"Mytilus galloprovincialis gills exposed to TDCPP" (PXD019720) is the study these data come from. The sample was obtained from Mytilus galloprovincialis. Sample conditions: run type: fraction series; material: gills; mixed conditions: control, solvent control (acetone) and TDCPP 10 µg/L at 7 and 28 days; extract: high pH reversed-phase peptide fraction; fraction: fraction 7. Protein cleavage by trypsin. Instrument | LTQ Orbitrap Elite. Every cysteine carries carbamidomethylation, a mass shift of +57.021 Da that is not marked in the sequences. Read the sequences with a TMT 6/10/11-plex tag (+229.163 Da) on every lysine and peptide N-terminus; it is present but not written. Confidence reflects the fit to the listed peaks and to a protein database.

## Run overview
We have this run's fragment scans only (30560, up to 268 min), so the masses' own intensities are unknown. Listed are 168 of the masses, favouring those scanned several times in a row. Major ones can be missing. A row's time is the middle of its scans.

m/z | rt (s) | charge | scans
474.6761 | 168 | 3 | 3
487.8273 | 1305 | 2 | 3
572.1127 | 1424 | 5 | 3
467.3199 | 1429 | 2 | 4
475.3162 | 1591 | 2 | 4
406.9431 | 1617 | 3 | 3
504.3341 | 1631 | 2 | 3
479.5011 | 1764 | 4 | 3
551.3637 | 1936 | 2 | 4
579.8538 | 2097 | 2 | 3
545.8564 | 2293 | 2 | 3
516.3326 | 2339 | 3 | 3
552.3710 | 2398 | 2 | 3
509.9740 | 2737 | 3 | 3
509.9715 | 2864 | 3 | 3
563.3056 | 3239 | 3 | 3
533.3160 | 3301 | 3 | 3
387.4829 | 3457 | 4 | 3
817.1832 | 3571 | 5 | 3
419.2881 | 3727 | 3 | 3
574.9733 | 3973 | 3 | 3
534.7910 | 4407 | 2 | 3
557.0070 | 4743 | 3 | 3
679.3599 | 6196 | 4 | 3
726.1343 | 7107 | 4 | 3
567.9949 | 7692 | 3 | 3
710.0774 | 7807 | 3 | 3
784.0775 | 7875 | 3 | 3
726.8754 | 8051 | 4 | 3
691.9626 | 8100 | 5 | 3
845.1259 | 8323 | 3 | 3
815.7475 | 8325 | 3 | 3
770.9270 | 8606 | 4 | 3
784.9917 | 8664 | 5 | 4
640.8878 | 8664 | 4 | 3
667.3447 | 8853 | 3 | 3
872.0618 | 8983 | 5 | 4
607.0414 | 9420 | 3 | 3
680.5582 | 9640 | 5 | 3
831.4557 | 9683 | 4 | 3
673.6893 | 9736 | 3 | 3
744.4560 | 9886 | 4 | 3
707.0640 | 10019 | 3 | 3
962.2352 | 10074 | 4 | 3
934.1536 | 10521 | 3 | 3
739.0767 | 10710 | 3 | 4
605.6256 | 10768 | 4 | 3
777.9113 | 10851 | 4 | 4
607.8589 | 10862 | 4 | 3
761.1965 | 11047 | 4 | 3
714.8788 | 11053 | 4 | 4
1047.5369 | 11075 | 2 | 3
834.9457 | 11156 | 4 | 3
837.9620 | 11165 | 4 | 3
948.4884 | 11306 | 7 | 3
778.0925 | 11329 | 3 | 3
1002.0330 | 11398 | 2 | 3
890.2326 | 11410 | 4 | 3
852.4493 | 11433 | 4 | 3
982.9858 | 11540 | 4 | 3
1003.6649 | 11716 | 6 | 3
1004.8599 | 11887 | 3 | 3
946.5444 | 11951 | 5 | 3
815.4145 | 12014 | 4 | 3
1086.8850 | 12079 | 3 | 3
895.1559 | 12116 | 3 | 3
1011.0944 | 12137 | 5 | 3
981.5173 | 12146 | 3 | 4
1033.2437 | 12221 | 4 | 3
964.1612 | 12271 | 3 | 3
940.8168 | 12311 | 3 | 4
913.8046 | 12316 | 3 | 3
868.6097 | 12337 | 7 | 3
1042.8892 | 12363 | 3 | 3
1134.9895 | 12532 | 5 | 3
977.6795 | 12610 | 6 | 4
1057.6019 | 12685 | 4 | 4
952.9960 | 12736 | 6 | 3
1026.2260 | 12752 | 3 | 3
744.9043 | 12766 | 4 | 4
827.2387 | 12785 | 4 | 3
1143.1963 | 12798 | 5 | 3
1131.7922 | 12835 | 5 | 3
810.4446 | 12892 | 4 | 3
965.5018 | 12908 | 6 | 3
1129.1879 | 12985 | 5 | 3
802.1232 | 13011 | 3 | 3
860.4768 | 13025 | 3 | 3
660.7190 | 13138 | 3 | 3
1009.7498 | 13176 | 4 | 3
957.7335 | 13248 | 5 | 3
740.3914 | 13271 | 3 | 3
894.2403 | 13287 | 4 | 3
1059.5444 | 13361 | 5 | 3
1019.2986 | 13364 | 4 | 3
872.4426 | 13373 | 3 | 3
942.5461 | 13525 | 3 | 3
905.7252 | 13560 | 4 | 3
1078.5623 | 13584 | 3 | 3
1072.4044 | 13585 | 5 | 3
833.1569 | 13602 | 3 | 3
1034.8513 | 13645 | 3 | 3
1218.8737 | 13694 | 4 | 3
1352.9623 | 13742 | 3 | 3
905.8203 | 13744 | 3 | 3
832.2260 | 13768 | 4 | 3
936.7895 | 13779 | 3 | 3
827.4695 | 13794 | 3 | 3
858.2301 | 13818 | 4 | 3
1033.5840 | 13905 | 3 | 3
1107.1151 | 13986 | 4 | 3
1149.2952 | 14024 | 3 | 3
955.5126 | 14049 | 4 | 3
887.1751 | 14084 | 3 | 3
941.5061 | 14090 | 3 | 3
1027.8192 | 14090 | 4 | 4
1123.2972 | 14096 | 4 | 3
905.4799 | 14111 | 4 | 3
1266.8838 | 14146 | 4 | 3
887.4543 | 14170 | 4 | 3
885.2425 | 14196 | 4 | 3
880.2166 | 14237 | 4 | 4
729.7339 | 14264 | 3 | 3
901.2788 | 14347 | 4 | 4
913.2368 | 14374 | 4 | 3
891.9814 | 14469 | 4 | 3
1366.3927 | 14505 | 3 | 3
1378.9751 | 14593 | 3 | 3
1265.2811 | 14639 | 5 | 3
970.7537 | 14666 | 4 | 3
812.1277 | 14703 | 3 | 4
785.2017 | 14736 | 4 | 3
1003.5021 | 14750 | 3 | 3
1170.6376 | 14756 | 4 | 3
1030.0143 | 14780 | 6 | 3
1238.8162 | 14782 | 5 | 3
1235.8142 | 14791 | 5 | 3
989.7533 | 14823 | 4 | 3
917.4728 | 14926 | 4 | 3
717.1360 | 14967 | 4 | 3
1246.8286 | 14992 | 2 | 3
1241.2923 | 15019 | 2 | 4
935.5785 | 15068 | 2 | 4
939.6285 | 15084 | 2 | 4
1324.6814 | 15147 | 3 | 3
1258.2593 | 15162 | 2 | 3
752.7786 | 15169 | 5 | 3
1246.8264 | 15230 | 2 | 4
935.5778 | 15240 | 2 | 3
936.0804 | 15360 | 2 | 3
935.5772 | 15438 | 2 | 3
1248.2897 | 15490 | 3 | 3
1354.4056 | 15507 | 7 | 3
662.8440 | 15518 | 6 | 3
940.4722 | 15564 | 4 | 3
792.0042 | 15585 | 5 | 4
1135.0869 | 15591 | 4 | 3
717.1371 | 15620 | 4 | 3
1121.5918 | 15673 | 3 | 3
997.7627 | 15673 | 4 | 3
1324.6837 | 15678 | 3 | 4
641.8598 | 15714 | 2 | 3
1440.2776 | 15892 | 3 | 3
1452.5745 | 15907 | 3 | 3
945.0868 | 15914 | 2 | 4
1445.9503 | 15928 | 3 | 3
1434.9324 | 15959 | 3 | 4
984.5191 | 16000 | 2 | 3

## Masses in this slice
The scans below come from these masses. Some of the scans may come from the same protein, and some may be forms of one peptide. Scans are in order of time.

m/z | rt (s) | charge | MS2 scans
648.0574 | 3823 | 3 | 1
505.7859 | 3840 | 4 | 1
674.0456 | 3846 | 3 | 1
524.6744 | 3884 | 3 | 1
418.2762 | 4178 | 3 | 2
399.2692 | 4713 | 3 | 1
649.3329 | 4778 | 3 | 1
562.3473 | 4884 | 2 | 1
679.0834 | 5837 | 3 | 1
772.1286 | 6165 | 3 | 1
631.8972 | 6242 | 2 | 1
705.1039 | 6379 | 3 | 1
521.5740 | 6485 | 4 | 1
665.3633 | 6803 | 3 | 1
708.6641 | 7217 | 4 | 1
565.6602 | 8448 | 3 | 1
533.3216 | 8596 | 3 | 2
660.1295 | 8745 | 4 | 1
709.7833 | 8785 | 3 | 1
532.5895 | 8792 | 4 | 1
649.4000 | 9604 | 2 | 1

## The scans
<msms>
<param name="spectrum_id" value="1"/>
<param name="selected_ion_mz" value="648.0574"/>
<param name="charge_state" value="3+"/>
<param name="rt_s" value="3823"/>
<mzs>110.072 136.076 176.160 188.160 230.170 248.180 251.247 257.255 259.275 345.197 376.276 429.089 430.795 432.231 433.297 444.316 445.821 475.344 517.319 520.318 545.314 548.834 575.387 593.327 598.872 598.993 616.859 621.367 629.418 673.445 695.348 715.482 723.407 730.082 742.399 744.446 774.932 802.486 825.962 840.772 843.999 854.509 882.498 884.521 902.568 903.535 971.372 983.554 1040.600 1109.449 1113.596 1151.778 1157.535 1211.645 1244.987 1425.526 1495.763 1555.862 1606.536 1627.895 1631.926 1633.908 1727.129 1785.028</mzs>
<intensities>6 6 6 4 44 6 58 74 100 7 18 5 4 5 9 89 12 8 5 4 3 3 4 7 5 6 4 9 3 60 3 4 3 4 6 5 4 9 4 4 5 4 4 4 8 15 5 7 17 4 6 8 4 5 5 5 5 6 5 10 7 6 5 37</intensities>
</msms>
Ions assigned: y1 376.28, y2 475.34, y4 673.45, y5 802.49, y6 903.54, y7 1040.60, b1 345.20, b2 432.23, b3 545.31, b4 902.57, b5 2+ 520.32, a3 517.32, immonium H 110.07, tag ion 230.17
Likeliest peptide: DSLKHTEPTVK
Conf.: 99%

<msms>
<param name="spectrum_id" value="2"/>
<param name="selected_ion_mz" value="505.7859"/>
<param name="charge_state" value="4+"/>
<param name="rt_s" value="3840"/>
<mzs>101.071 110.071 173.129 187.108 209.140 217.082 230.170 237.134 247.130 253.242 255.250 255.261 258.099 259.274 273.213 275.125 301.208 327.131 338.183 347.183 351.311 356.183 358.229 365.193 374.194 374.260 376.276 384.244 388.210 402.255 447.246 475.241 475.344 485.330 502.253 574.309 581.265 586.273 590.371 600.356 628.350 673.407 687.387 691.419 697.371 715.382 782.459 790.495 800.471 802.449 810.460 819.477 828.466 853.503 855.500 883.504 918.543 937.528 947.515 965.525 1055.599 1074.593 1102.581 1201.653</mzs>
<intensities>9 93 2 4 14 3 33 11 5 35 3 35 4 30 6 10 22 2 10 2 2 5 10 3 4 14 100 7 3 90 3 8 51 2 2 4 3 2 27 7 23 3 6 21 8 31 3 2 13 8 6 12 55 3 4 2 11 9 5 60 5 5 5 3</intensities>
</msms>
Ions assigned: y1 376.28, y2 475.34, y3 590.37, y4 691.42, y5 819.48, y6 918.54, y7 1055.60, b1 301.21, b2 402.26, b4 628.35, b5 715.38, b6 828.47, b7 965.53, b8 1102.58, b9 1201.65, y4-H2O 673.41, y5-NH3 802.45, b2-H2O 384.24, b5-H2O 697.37, b6-H2O 810.46, b7-H2O 947.52, a1 273.21, a2 374.26, a4 600.36, a5 687.39, a6 800.47, a7 937.53, a8 1074.59, HV-CO internal 209.14, ES internal 217.08, HV internal 237.13, HH-CO internal 247.13, HH internal 275.13, SLH internal 338.18, HVQ internal 365.19, HHV internal 374.19, LHH internal 388.21, SLHH internal 475.24, HHVQ internal 502.25, immonium Q 101.07, immonium H 110.07, tag ion 230.17
Likeliest peptide: ATPESLHHVQTDVK
Conf.: 99%

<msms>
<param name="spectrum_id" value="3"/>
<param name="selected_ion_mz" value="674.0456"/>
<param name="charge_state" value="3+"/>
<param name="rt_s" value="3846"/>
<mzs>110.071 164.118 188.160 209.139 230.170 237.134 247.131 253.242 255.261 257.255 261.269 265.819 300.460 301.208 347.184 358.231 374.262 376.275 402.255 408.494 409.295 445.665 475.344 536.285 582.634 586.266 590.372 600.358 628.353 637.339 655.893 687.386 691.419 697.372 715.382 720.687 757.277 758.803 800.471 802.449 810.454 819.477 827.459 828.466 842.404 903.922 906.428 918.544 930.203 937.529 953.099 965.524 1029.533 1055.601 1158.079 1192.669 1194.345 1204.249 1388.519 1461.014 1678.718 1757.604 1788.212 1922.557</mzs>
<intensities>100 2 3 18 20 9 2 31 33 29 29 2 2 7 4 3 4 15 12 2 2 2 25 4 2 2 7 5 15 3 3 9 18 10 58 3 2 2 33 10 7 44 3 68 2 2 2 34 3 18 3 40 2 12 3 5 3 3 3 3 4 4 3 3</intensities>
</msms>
Same neutral mass as scan 2, at another charge and at about the same time. Recurring here: that scan's b7, y1, y2, y3, y4, y5, y6 and y7.
Ions assigned: y1 376.28, y2 475.34, y3 590.37, y4 691.42, y5 819.48, y6 918.54, y7 1055.60, y8 1192.67, b1 301.21, b2 402.26, b4 628.35, b5 715.38, b6 828.47, b7 965.52, y5-NH3 802.45, b5-H2O 697.37, b6-H2O 810.45, a2 374.26, a4 600.36, a5 687.39, a6 800.47, a7 937.53, HV-CO internal 209.14, HV internal 237.13, immonium H 110.07, tag ion 230.17
Likeliest peptide: ATPESLHHVQTDVK
Conf.: 99%

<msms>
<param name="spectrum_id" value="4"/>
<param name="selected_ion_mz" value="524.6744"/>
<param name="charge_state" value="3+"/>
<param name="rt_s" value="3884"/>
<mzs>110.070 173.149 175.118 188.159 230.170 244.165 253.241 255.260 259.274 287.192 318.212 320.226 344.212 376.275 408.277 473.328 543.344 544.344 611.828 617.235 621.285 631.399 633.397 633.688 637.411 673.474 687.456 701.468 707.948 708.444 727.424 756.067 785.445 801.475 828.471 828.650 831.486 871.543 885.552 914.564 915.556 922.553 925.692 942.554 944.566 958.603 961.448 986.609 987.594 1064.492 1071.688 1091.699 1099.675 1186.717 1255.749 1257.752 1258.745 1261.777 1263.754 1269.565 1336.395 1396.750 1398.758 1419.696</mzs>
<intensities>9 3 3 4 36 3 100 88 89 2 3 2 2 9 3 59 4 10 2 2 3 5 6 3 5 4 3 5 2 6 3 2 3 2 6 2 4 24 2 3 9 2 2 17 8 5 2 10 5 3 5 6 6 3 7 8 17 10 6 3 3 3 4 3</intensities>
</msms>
Ions assigned: y1 376.28, y2 473.33, y4 687.46, y6 871.54, b1 287.19, b2 344.21, b3 701.47, b5 885.55, b6 986.61, b7 1099.68, a3 673.47, a6 958.60, a7 1071.69, tag ion 230.17
Likeliest peptide: GGKPSTIPK
Conf.: 99%

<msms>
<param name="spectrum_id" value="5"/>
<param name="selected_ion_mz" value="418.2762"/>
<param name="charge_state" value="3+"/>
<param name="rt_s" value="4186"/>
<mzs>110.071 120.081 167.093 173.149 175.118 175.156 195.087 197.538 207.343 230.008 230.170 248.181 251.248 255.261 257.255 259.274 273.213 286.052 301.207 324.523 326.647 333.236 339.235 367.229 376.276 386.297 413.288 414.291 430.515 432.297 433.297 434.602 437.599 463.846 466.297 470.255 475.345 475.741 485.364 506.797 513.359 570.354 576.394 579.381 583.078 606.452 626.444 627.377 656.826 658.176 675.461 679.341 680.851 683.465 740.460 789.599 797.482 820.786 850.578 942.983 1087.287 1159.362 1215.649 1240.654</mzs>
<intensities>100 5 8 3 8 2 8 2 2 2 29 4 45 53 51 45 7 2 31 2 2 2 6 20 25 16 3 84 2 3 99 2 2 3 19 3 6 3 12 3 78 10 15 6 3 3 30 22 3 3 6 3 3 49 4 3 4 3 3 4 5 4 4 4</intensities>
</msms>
Ions assigned: y1 376.28, y2 433.30, y3 570.35, y4 627.38, y5 740.46, b1 301.21, b2 414.29, b3 513.36, b4 626.44, b5 683.47, a1 273.21, a2 386.30, a3 485.36, GH-CO internal 167.09, GH internal 195.09, immonium H 110.07, tag ion 230.17
Likeliest peptide: AIVLGHGK
Conf.: 99%

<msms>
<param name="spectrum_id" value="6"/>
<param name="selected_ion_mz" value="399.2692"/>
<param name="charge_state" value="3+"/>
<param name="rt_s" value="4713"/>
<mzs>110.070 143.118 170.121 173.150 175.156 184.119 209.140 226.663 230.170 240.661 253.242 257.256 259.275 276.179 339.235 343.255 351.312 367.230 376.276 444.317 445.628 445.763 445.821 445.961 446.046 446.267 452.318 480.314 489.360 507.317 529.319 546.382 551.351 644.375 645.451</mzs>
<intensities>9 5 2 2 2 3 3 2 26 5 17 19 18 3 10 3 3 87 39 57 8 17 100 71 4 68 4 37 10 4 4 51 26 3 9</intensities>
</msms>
Ions assigned: y1 376.28, y2 489.36, y3 546.38, y4 645.45, b1 367.23, b1 2+ 184.12, b2 480.31, b2 2+ 240.66, b3 551.35, b3 2+ 276.18, a1 339.24, a2 452.32, immonium H 110.07, tag ion 230.17
Likeliest peptide: HLAVGLK
Conf.: 99%

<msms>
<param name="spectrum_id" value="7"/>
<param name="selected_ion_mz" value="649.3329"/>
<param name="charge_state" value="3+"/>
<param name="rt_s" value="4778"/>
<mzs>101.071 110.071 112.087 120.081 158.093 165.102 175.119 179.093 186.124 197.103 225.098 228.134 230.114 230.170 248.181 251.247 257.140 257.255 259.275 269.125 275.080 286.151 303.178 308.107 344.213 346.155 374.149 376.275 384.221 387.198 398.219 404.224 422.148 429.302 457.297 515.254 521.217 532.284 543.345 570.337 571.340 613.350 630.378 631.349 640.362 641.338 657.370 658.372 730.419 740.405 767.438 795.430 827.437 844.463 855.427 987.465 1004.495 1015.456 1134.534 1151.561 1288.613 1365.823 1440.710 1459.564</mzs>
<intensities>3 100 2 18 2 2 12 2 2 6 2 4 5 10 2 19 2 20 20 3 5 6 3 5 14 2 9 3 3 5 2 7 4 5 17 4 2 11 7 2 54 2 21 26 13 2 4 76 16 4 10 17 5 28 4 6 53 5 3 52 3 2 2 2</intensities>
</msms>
Ions assigned: y1 175.12, y2 303.18, y3 404.22, y4 532.28, y5 631.35, y6 730.42, y7 844.46, y8 1004.50, y9 1151.56, y10 1288.61, b1 344.21, b2 457.30, b3 571.34, b4 658.37, b5 795.43, b5 2+ 398.22, y1-NH3 158.09, y2-NH3 286.15, y3-NH3 387.20, y4-NH3 515.25, y7-NH3 827.44, y8-NH3 987.47, y9-NH3 1134.53, b4-H2O 640.36, a2 429.30, a3 543.35, a4 630.38, a5 767.44, SH-CO internal 197.10, SH internal 225.10, LN internal 228.13, QT internal 230.11, CN internal 275.08, FC internal 308.11, CNV internal 374.15, FCN internal 422.15, FCNV internal 521.22, immonium Q 101.07, immonium H 110.07, immonium R-NH3 112.09, immonium F 120.08, tag ion 230.17
Likeliest peptide: NLNSHFCNVVQTQR
Conf.: 99%

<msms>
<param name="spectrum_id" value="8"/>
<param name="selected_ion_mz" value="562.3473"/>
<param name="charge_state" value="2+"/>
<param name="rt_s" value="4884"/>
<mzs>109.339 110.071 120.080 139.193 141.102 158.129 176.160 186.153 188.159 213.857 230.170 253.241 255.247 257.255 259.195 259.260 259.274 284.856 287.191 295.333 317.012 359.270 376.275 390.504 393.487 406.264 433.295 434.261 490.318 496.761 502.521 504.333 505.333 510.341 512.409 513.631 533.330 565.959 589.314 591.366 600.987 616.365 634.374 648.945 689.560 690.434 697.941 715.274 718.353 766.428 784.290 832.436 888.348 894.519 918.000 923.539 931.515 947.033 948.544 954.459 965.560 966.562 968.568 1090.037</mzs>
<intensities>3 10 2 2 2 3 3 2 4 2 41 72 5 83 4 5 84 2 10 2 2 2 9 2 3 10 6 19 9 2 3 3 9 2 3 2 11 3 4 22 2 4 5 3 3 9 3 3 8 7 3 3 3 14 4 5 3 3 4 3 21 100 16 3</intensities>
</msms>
Ions assigned: y1 376.28, y2 433.30, y3 490.32, y4 591.37, y5 690.43, b1 287.19, b2 434.26, b3 533.33, b4 634.37, b4-H2O 616.37, a1 259.20, a2 406.26, a3 505.33, immonium F 120.08, tag ion 230.17
Likeliest peptide: GFVTGGK
Conf.: 99%

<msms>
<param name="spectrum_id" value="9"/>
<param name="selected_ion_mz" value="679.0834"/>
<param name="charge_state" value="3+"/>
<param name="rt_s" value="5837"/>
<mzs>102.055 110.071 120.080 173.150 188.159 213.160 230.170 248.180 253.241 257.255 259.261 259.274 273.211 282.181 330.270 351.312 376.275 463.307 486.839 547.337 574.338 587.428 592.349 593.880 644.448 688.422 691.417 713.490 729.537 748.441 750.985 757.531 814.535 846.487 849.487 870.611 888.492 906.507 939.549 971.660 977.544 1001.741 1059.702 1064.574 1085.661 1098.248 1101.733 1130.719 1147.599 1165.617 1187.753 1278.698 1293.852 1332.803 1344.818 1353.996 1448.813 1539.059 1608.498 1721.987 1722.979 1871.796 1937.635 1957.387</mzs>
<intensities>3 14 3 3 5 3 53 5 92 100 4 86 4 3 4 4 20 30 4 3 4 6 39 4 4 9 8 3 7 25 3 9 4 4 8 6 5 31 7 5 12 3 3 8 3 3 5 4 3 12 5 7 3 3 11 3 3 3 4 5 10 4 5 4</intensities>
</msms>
Ions assigned: y1 376.28, y2 463.31, y3 592.35, y4 691.42, y5 748.44, y6 849.49, y7 906.51, y8 977.54, y9 1064.57, y10 1165.62, y11 1278.70, y13 1448.81, b1 587.43, b2 644.45, b3 757.53, b4 870.61, b5 971.66, b8 2+ 593.88, b10 1344.82, y3-H2O 574.34, y7-H2O 888.49, a3 729.54, immonium E 102.06, tag ion 230.17
Likeliest peptide: KGILTSAGTGVESK
Conf.: 99%

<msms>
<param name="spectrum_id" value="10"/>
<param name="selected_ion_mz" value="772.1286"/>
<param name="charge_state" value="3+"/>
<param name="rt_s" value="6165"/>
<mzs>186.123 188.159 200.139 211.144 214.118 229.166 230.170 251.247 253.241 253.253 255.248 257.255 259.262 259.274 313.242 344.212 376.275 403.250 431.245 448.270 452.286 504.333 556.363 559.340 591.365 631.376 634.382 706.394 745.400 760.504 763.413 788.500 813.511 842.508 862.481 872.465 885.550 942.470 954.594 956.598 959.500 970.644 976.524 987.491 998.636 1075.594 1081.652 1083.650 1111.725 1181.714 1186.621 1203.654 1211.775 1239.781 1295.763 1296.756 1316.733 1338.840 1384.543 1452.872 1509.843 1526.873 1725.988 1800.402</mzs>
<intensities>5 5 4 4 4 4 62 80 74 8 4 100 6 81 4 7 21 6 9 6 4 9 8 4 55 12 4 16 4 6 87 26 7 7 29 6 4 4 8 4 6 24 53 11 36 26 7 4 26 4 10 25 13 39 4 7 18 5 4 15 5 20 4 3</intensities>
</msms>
Ions assigned: y1 376.28, y2 504.33, y3 591.37, y4 706.39, y5 763.41, y6 862.48, y7 976.52, y8 1075.59, y9 1203.65, y10 1316.73, y12 1526.87, b1 344.21, b2 431.25, b3 788.50, b4 885.55, b5 998.64, b6 1111.73, b6 2+ 556.36, b7 1239.78, b8 1338.84, y5-H2O 745.40, y7-NH3 959.50, y9-NH3 1186.62, y12-NH3 1509.84, a2 403.25, a3 760.50, a5 970.64, VN-CO internal 186.12, PI internal 211.14, VN internal 214.12, PIIQ internal 452.29, tag ion 230.17
Likeliest peptide: NSKPIIQVNVGDSQK
Conf.: 99%

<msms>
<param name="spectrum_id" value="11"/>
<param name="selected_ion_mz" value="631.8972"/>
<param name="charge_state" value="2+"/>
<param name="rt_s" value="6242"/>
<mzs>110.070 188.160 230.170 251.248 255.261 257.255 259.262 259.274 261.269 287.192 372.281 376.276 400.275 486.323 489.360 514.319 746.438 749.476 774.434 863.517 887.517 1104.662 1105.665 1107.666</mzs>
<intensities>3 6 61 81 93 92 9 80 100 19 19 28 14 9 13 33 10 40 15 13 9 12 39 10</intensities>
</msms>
Ions assigned: y1 376.28, y2 489.36, y4 749.48, y5 863.52, b1 287.19, b2 400.28, b3 514.32, b5 774.43, b6 887.52, a2 372.28, a3 486.32, a5 746.44, tag ion 230.17
Likeliest peptide: GINPYIK
Conf.: 80%
Other possibilities: something unlisted (20%)

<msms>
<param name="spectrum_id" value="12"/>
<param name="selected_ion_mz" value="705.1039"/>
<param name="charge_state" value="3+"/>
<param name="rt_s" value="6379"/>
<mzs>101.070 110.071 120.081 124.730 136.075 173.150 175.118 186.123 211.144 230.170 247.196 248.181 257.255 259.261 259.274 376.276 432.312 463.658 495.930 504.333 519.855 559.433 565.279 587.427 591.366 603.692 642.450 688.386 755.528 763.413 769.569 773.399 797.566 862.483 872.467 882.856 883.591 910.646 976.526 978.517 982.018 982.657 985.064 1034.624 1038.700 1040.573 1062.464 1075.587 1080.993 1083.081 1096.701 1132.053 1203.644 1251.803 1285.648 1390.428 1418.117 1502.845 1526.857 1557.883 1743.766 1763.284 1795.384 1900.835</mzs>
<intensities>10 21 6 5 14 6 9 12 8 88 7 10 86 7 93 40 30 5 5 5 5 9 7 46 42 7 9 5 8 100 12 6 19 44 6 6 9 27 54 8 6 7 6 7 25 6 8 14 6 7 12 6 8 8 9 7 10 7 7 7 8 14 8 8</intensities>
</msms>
Against scan 10, the neutral mass is about 201.07 Da lighter. Shared peaks include scan 10's y2, y3, y5, y6, y7, y8, y9 and y12. Shifted by that mass: scan 10's b3 to 587.43 (b1 here), b5 to 797.57 (b3 here), b6 to 910.65 (b4 here), b7 to 1038.70 (b5 here).
Ions assigned: y1 376.28, y2 504.33, y3 591.37, y5 763.41, y6 862.48, y7 976.53, y8 1075.59, y9 1203.64, y12 1526.86, b1 587.43, b3 797.57, b4 910.65, b5 1038.70, b5 2+ 519.86, b7 1251.80, y4-H2O 688.39, a1 559.43, a3 769.57, PI internal 211.14, immonium Q 101.07, tag ion 230.17
Likeliest peptide: KPIIQVNVGDSQK
Conf.: 99%

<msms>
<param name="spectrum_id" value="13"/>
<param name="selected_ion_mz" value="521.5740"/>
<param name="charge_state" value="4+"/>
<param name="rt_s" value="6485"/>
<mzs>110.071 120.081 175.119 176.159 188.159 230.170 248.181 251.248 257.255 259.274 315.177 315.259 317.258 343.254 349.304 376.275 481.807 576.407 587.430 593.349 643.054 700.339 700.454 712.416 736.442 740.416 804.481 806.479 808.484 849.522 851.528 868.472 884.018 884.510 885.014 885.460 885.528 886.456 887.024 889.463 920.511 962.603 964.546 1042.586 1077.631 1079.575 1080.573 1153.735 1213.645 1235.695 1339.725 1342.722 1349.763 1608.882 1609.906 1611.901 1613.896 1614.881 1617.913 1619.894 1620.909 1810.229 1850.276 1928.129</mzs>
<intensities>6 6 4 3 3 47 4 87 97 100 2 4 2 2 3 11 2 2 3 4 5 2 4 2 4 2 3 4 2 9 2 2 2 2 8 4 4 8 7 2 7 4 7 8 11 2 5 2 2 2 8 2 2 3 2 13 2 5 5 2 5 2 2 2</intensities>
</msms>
Ions assigned: y1 376.28, b1 587.43, b4 962.60, b4 2+ 481.81, b5 1077.63, y8-NH3 2+ 740.42, immonium F 120.08, tag ion 230.17
Likeliest peptide: KFIDDLCKK
Conf.: 90%

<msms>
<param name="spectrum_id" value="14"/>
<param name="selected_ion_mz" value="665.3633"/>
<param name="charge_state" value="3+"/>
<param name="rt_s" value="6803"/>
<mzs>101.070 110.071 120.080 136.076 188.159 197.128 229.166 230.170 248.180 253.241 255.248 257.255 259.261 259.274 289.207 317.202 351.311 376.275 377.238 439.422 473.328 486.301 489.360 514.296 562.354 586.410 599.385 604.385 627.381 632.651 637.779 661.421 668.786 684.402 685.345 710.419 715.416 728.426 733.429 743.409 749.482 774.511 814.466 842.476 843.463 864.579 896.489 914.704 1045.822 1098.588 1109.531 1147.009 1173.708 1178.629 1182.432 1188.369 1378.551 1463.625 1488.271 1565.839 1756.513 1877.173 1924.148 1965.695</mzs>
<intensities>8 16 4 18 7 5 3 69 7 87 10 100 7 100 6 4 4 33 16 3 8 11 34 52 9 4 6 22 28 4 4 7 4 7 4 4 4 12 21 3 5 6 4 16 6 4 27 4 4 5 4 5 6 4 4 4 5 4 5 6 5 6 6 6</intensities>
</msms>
Ions assigned: y1 376.28, y2 489.36, y3 604.39, y4 733.43, y5 896.49, b1 377.24, b2 514.30, b3 627.38, b4 728.43, b5 842.48, b7 1098.59, y4-H2O 715.42, b4-H2O 710.42, a2 486.30, a3 599.39, immonium Q 101.07, immonium H 110.07, immonium F 120.08, immonium Y 136.08, tag ion 230.17
Likeliest peptide: FHLTNQQYEDLK
Conf.: 99%

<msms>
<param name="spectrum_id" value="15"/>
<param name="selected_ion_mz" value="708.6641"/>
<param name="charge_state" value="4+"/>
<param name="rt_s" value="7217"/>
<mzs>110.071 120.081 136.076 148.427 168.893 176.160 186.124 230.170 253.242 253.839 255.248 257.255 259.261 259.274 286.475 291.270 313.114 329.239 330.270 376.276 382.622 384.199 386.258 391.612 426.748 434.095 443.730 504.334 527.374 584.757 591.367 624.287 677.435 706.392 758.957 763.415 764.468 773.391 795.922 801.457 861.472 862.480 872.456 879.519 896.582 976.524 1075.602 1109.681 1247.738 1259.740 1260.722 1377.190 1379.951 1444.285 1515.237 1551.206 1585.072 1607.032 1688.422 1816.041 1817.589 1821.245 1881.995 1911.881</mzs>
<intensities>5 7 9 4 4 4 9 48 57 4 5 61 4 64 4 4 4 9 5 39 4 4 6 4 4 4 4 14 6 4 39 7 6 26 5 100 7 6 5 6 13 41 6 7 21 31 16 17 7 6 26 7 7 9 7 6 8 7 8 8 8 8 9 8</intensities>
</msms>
Relative to scan 10, this peptide measures about 517.26 Da heavier. Recurring here: scan 10's y1, y2, y3, y4, y5, y6, y7 and y8. Moved by the same mass: scan 10's b1 to 861.47 (b5 here).
Ions assigned: y1 376.28, y2 504.33, y3 591.37, y4 706.39, y5 763.42, y6 862.48, y7 976.52, y8 1075.60, b1 329.24, b5 861.47, immonium F 120.08, tag ion 230.17
Likeliest peptide: VFNRN[+0.9840]SKPIIQVNVGDSQK
Conf.: 65%
Other possibilities: VFN[+0.9840]RNSKPIIQVNVGDSQK (20%)

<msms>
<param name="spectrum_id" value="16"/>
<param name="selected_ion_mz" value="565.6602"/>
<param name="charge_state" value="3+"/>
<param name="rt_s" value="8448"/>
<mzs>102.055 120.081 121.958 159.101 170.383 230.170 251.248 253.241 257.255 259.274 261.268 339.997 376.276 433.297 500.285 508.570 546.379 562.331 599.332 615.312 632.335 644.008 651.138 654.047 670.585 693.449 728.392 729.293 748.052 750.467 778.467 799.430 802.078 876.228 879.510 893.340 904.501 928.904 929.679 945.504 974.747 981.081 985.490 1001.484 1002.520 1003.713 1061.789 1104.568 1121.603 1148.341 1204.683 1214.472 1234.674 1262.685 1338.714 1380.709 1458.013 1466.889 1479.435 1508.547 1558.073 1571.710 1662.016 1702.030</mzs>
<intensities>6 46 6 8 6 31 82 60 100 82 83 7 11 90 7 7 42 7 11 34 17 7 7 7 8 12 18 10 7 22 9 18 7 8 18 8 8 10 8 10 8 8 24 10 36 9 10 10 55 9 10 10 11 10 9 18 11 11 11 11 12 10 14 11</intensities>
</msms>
Ions assigned: y1 376.28, y2 433.30, y3 546.38, y4 693.45, y5 750.47, y6 879.51, b3 632.34, b6 945.50, b7 1002.52, b9 1262.69, b2-NH3 500.29, b3-NH3 615.31, b4-NH3 728.39, b5-NH3 799.43, b7-NH3 985.49, a9 1234.67, immonium E 102.06, immonium F 120.08, tag ion 230.17
Likeliest peptide: MRDIAEGFLGK
Conf.: 99%

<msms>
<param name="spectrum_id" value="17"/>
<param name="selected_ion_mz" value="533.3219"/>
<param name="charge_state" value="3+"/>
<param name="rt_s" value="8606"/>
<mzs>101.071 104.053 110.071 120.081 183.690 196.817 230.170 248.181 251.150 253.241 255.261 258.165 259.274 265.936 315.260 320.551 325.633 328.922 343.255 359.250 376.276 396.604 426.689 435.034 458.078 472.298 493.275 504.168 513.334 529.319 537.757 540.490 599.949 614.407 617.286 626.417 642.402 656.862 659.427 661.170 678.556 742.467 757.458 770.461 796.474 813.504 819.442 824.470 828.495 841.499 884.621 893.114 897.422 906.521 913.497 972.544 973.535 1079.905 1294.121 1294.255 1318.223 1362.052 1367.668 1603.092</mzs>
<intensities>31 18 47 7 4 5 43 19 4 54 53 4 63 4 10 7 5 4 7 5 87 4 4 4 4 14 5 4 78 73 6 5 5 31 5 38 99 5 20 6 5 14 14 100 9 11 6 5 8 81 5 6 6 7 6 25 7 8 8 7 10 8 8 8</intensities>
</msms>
Ions assigned: y1 376.28, y2 513.33, y3 626.42, y4 757.46, y5 828.50, b1 343.26, b2 472.30, b3 529.32, b4 642.40, b5 770.46, b6 841.50, b7 972.54, y1-NH3 359.25, b6-NH3 824.47, a1 315.26, a4 614.41, a5 742.47, a6 813.50, LH internal 251.15, immonium Q 101.07, immonium M 104.05, immonium H 110.07, tag ion 230.17
Likeliest peptide: LEGLQAMLHK
Conf.: 99%

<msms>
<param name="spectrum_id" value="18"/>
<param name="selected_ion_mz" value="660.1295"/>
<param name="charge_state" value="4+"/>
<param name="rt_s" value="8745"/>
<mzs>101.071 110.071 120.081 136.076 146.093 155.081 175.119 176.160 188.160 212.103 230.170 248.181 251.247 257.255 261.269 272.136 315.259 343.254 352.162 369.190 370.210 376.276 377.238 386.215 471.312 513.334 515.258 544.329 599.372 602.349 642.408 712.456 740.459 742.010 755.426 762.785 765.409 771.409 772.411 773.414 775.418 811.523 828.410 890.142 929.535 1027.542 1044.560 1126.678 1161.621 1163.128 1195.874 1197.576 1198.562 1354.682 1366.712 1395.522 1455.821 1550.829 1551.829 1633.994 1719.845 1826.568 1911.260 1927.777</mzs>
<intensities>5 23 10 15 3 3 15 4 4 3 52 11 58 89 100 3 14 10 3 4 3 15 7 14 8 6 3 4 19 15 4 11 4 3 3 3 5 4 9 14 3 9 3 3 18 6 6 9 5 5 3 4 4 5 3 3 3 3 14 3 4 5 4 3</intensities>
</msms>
Ions assigned: y1 175.12, y3 386.22, y4 515.26, y6 929.54, y7 1044.56, b1 343.25, b2 471.31, b3 599.37, b4 712.46, b5 811.52, b7 2+ 642.41, y2-NH3 272.14, y3-NH3 369.19, y7-NH3 1027.54, a1 315.26, QQL internal 370.21, GKE internal 544.33, immonium Q 101.07, immonium F 120.08, immonium Y 136.08, tag ion 230.17
Likeliest peptide: IQQLVKDYFN[+0.9840]GKEPNR
Conf.: 90%

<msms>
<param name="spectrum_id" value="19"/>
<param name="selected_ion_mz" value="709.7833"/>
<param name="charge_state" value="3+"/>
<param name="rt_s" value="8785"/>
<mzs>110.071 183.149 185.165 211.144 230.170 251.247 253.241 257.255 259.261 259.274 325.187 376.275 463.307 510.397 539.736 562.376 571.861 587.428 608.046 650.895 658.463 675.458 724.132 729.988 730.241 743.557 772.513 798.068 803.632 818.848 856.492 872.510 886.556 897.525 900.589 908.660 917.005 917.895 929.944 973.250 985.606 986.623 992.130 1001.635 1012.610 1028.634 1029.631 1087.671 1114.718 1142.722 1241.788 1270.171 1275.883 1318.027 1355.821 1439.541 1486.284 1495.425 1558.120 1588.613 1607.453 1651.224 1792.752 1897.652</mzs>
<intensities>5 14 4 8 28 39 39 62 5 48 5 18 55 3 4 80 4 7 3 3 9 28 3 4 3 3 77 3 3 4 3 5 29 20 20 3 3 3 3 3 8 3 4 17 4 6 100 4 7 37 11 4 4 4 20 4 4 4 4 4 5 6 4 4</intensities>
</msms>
Ions assigned: y1 376.28, y2 463.31, y3 562.38, y4 675.46, y5 772.51, y6 886.56, b1 587.43, b2 658.46, b4 900.59, b5 1029.63, b6 1142.72, b6 2+ 571.86, b7 1241.79, b8 1355.82, b5-NH3 1012.61, a3 743.56, a5 1001.64, a6 1114.72, PI-CO internal 183.15, PI internal 211.14, NPI internal 325.19, tag ion 230.17
Likeliest peptide: KALEEIVNPIVSK
Conf.: 99%

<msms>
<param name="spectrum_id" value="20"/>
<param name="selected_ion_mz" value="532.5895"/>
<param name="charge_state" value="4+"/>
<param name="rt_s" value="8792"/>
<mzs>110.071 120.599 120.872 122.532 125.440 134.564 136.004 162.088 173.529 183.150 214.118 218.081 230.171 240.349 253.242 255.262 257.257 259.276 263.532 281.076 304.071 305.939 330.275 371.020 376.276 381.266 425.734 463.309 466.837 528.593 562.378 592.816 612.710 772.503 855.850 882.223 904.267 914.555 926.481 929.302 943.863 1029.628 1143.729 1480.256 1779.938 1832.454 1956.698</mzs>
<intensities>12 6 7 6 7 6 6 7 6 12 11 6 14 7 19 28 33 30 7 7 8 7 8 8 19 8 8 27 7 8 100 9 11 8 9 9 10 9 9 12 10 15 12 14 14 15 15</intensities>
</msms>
Same neutral mass as scan 19, in a different charge state and at about the same time. Recurring here: that scan's b5, y1, y2 and y3.
Ions assigned: y1 376.28, y2 463.31, y3 562.38, b5 1029.63, tag ion 230.17
Likeliest peptide: KALEEIVNPIVSK
Conf.: 90%

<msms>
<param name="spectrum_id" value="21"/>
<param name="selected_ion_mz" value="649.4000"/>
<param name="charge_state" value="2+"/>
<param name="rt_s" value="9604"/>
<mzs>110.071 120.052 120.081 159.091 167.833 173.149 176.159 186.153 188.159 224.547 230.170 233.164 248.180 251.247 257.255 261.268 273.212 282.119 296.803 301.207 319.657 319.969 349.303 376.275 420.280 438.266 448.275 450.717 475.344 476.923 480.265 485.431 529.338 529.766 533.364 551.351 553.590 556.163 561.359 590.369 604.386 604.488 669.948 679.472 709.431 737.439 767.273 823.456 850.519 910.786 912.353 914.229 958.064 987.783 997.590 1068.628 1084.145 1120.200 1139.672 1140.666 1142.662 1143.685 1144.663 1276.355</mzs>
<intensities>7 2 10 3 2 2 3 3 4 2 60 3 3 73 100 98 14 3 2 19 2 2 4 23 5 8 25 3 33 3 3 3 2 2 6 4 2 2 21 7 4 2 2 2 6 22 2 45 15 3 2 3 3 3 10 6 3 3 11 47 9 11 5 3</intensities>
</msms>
Ions assigned: y1 376.28, y2 475.34, y3 590.37, y4 737.44, y5 850.52, y6 997.59, b1 301.21, b2 448.28, b3 561.36, b5 823.46, a1 273.21, a2 420.28, a3 533.36, immonium F 120.08, tag ion 230.17
Likeliest peptide: AFLFDVK
Conf.: 99%

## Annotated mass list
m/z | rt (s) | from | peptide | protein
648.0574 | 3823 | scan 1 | DSLKHTEPTVK | Thymosin beta (A0A8B6DFA7)
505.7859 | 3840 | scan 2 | ATPESLHHVQTDVK | Thymosin beta (A0A8B6DFA7)
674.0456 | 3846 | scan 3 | ATPESLHHVQTDVK | Thymosin beta (A0A8B6DFA7)
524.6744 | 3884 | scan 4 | GGKPSTIPK | Neuronal calcium sensor 1 (A0A8B6H2I3)
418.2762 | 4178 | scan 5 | AIVLGHGK | Echinoderm microtubule-associated protein-like 6 (A0A8B6BJR3)
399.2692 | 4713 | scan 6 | HLAVGLK | Echinoderm microtubule-associated protein-like 6 (A0A8B6BJR3)
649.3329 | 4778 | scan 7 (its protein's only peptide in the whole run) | NLNSHFCNVVQTQR | Arfaptin (A0A8B6EKJ7) (rests on one peptide)
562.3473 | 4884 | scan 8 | GFVTGGK | Echinoderm microtubule-associated protein-like 6 (A0A8B6BJR3)
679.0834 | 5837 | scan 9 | KGILTSAGTGVESK | Echinoderm microtubule-associated protein-like 6 (A0A8B6BJR3)
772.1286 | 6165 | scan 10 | NSKPIIQVNVGDSQK | Endoplasmic reticulum chaperone BIP (A0A8B6DZ82)
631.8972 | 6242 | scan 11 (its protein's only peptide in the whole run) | GINPYIK (uncertain) | Uncharacterized protein (A0A409V643), if the peptide is right (rests on one peptide)
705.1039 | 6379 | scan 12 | KPIIQVNVGDSQK | Endoplasmic reticulum chaperone BIP (A0A8B6DZ82)
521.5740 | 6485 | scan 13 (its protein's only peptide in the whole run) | KFIDDLCKK | Lysyl-tRNA synthetase, class II (A0A8B6DHK3) (rests on one peptide)
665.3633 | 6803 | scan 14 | FHLTNQQYEDLK | Neuronal calcium sensor 1 (A0A8B6H2I3)
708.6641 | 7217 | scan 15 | VFNRN[+0.9840]SKPIIQVNVGDSQK (uncertain) | Endoplasmic reticulum chaperone BIP (A0A8B6DZ82)
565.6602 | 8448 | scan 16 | MRDIAEGFLGK | Endoplasmic reticulum chaperone BIP (A0A8B6DZ82)
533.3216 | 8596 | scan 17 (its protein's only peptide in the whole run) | LEGLQAMLHK | Uncharacterized protein (A0A8B6HJ58) (rests on one peptide)
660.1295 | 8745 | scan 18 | IQQLVKDYFN[+0.9840]GKEPNR | Endoplasmic reticulum chaperone BIP (A0A8B6DZ82)
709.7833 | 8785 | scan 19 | KALEEIVNPIVSK | Endoplasmic reticulum chaperone BIP (A0A8B6DZ82)
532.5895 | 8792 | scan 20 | KALEEIVNPIVSK | Endoplasmic reticulum chaperone BIP (A0A8B6DZ82)
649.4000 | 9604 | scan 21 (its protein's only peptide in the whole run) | AFLFDVK | DZIP3-like HEPN domain-containing protein (A0A8B6E5B0) (rests on one peptide)

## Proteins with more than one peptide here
- Scans 1, 2 and 3: 2 peptides of Thymosin beta (MGAL_10B004180, A0A8B6DFA7). These scans cover residues 21-34 and 176-186 of its 240 residues.
- Scans 4 and 14: 2 peptides of Neuronal calcium sensor 1 (MGAL_10B061977, A0A8B6H2I3). These scans cover residues 2-10 and 17-28 of its 182 residues.
- Scans 5, 6, 8 and 9: 4 peptides of Echinoderm microtubule-associated protein-like 6 (MGAL_10B049191, A0A8B6BJR3). These scans cover residues 792-798, 840-847, 931-937 and 1403-1416 of its 1720 residues.
- Scans 10, 12, 15, 16, 18, 19 and 20: 6 peptides of Endoplasmic reticulum chaperone BIP (MGAL_10B043700, A0A8B6DZ82). These scans cover residues 170-188, 203-213, 421-436 and 671-683 of its 712 residues.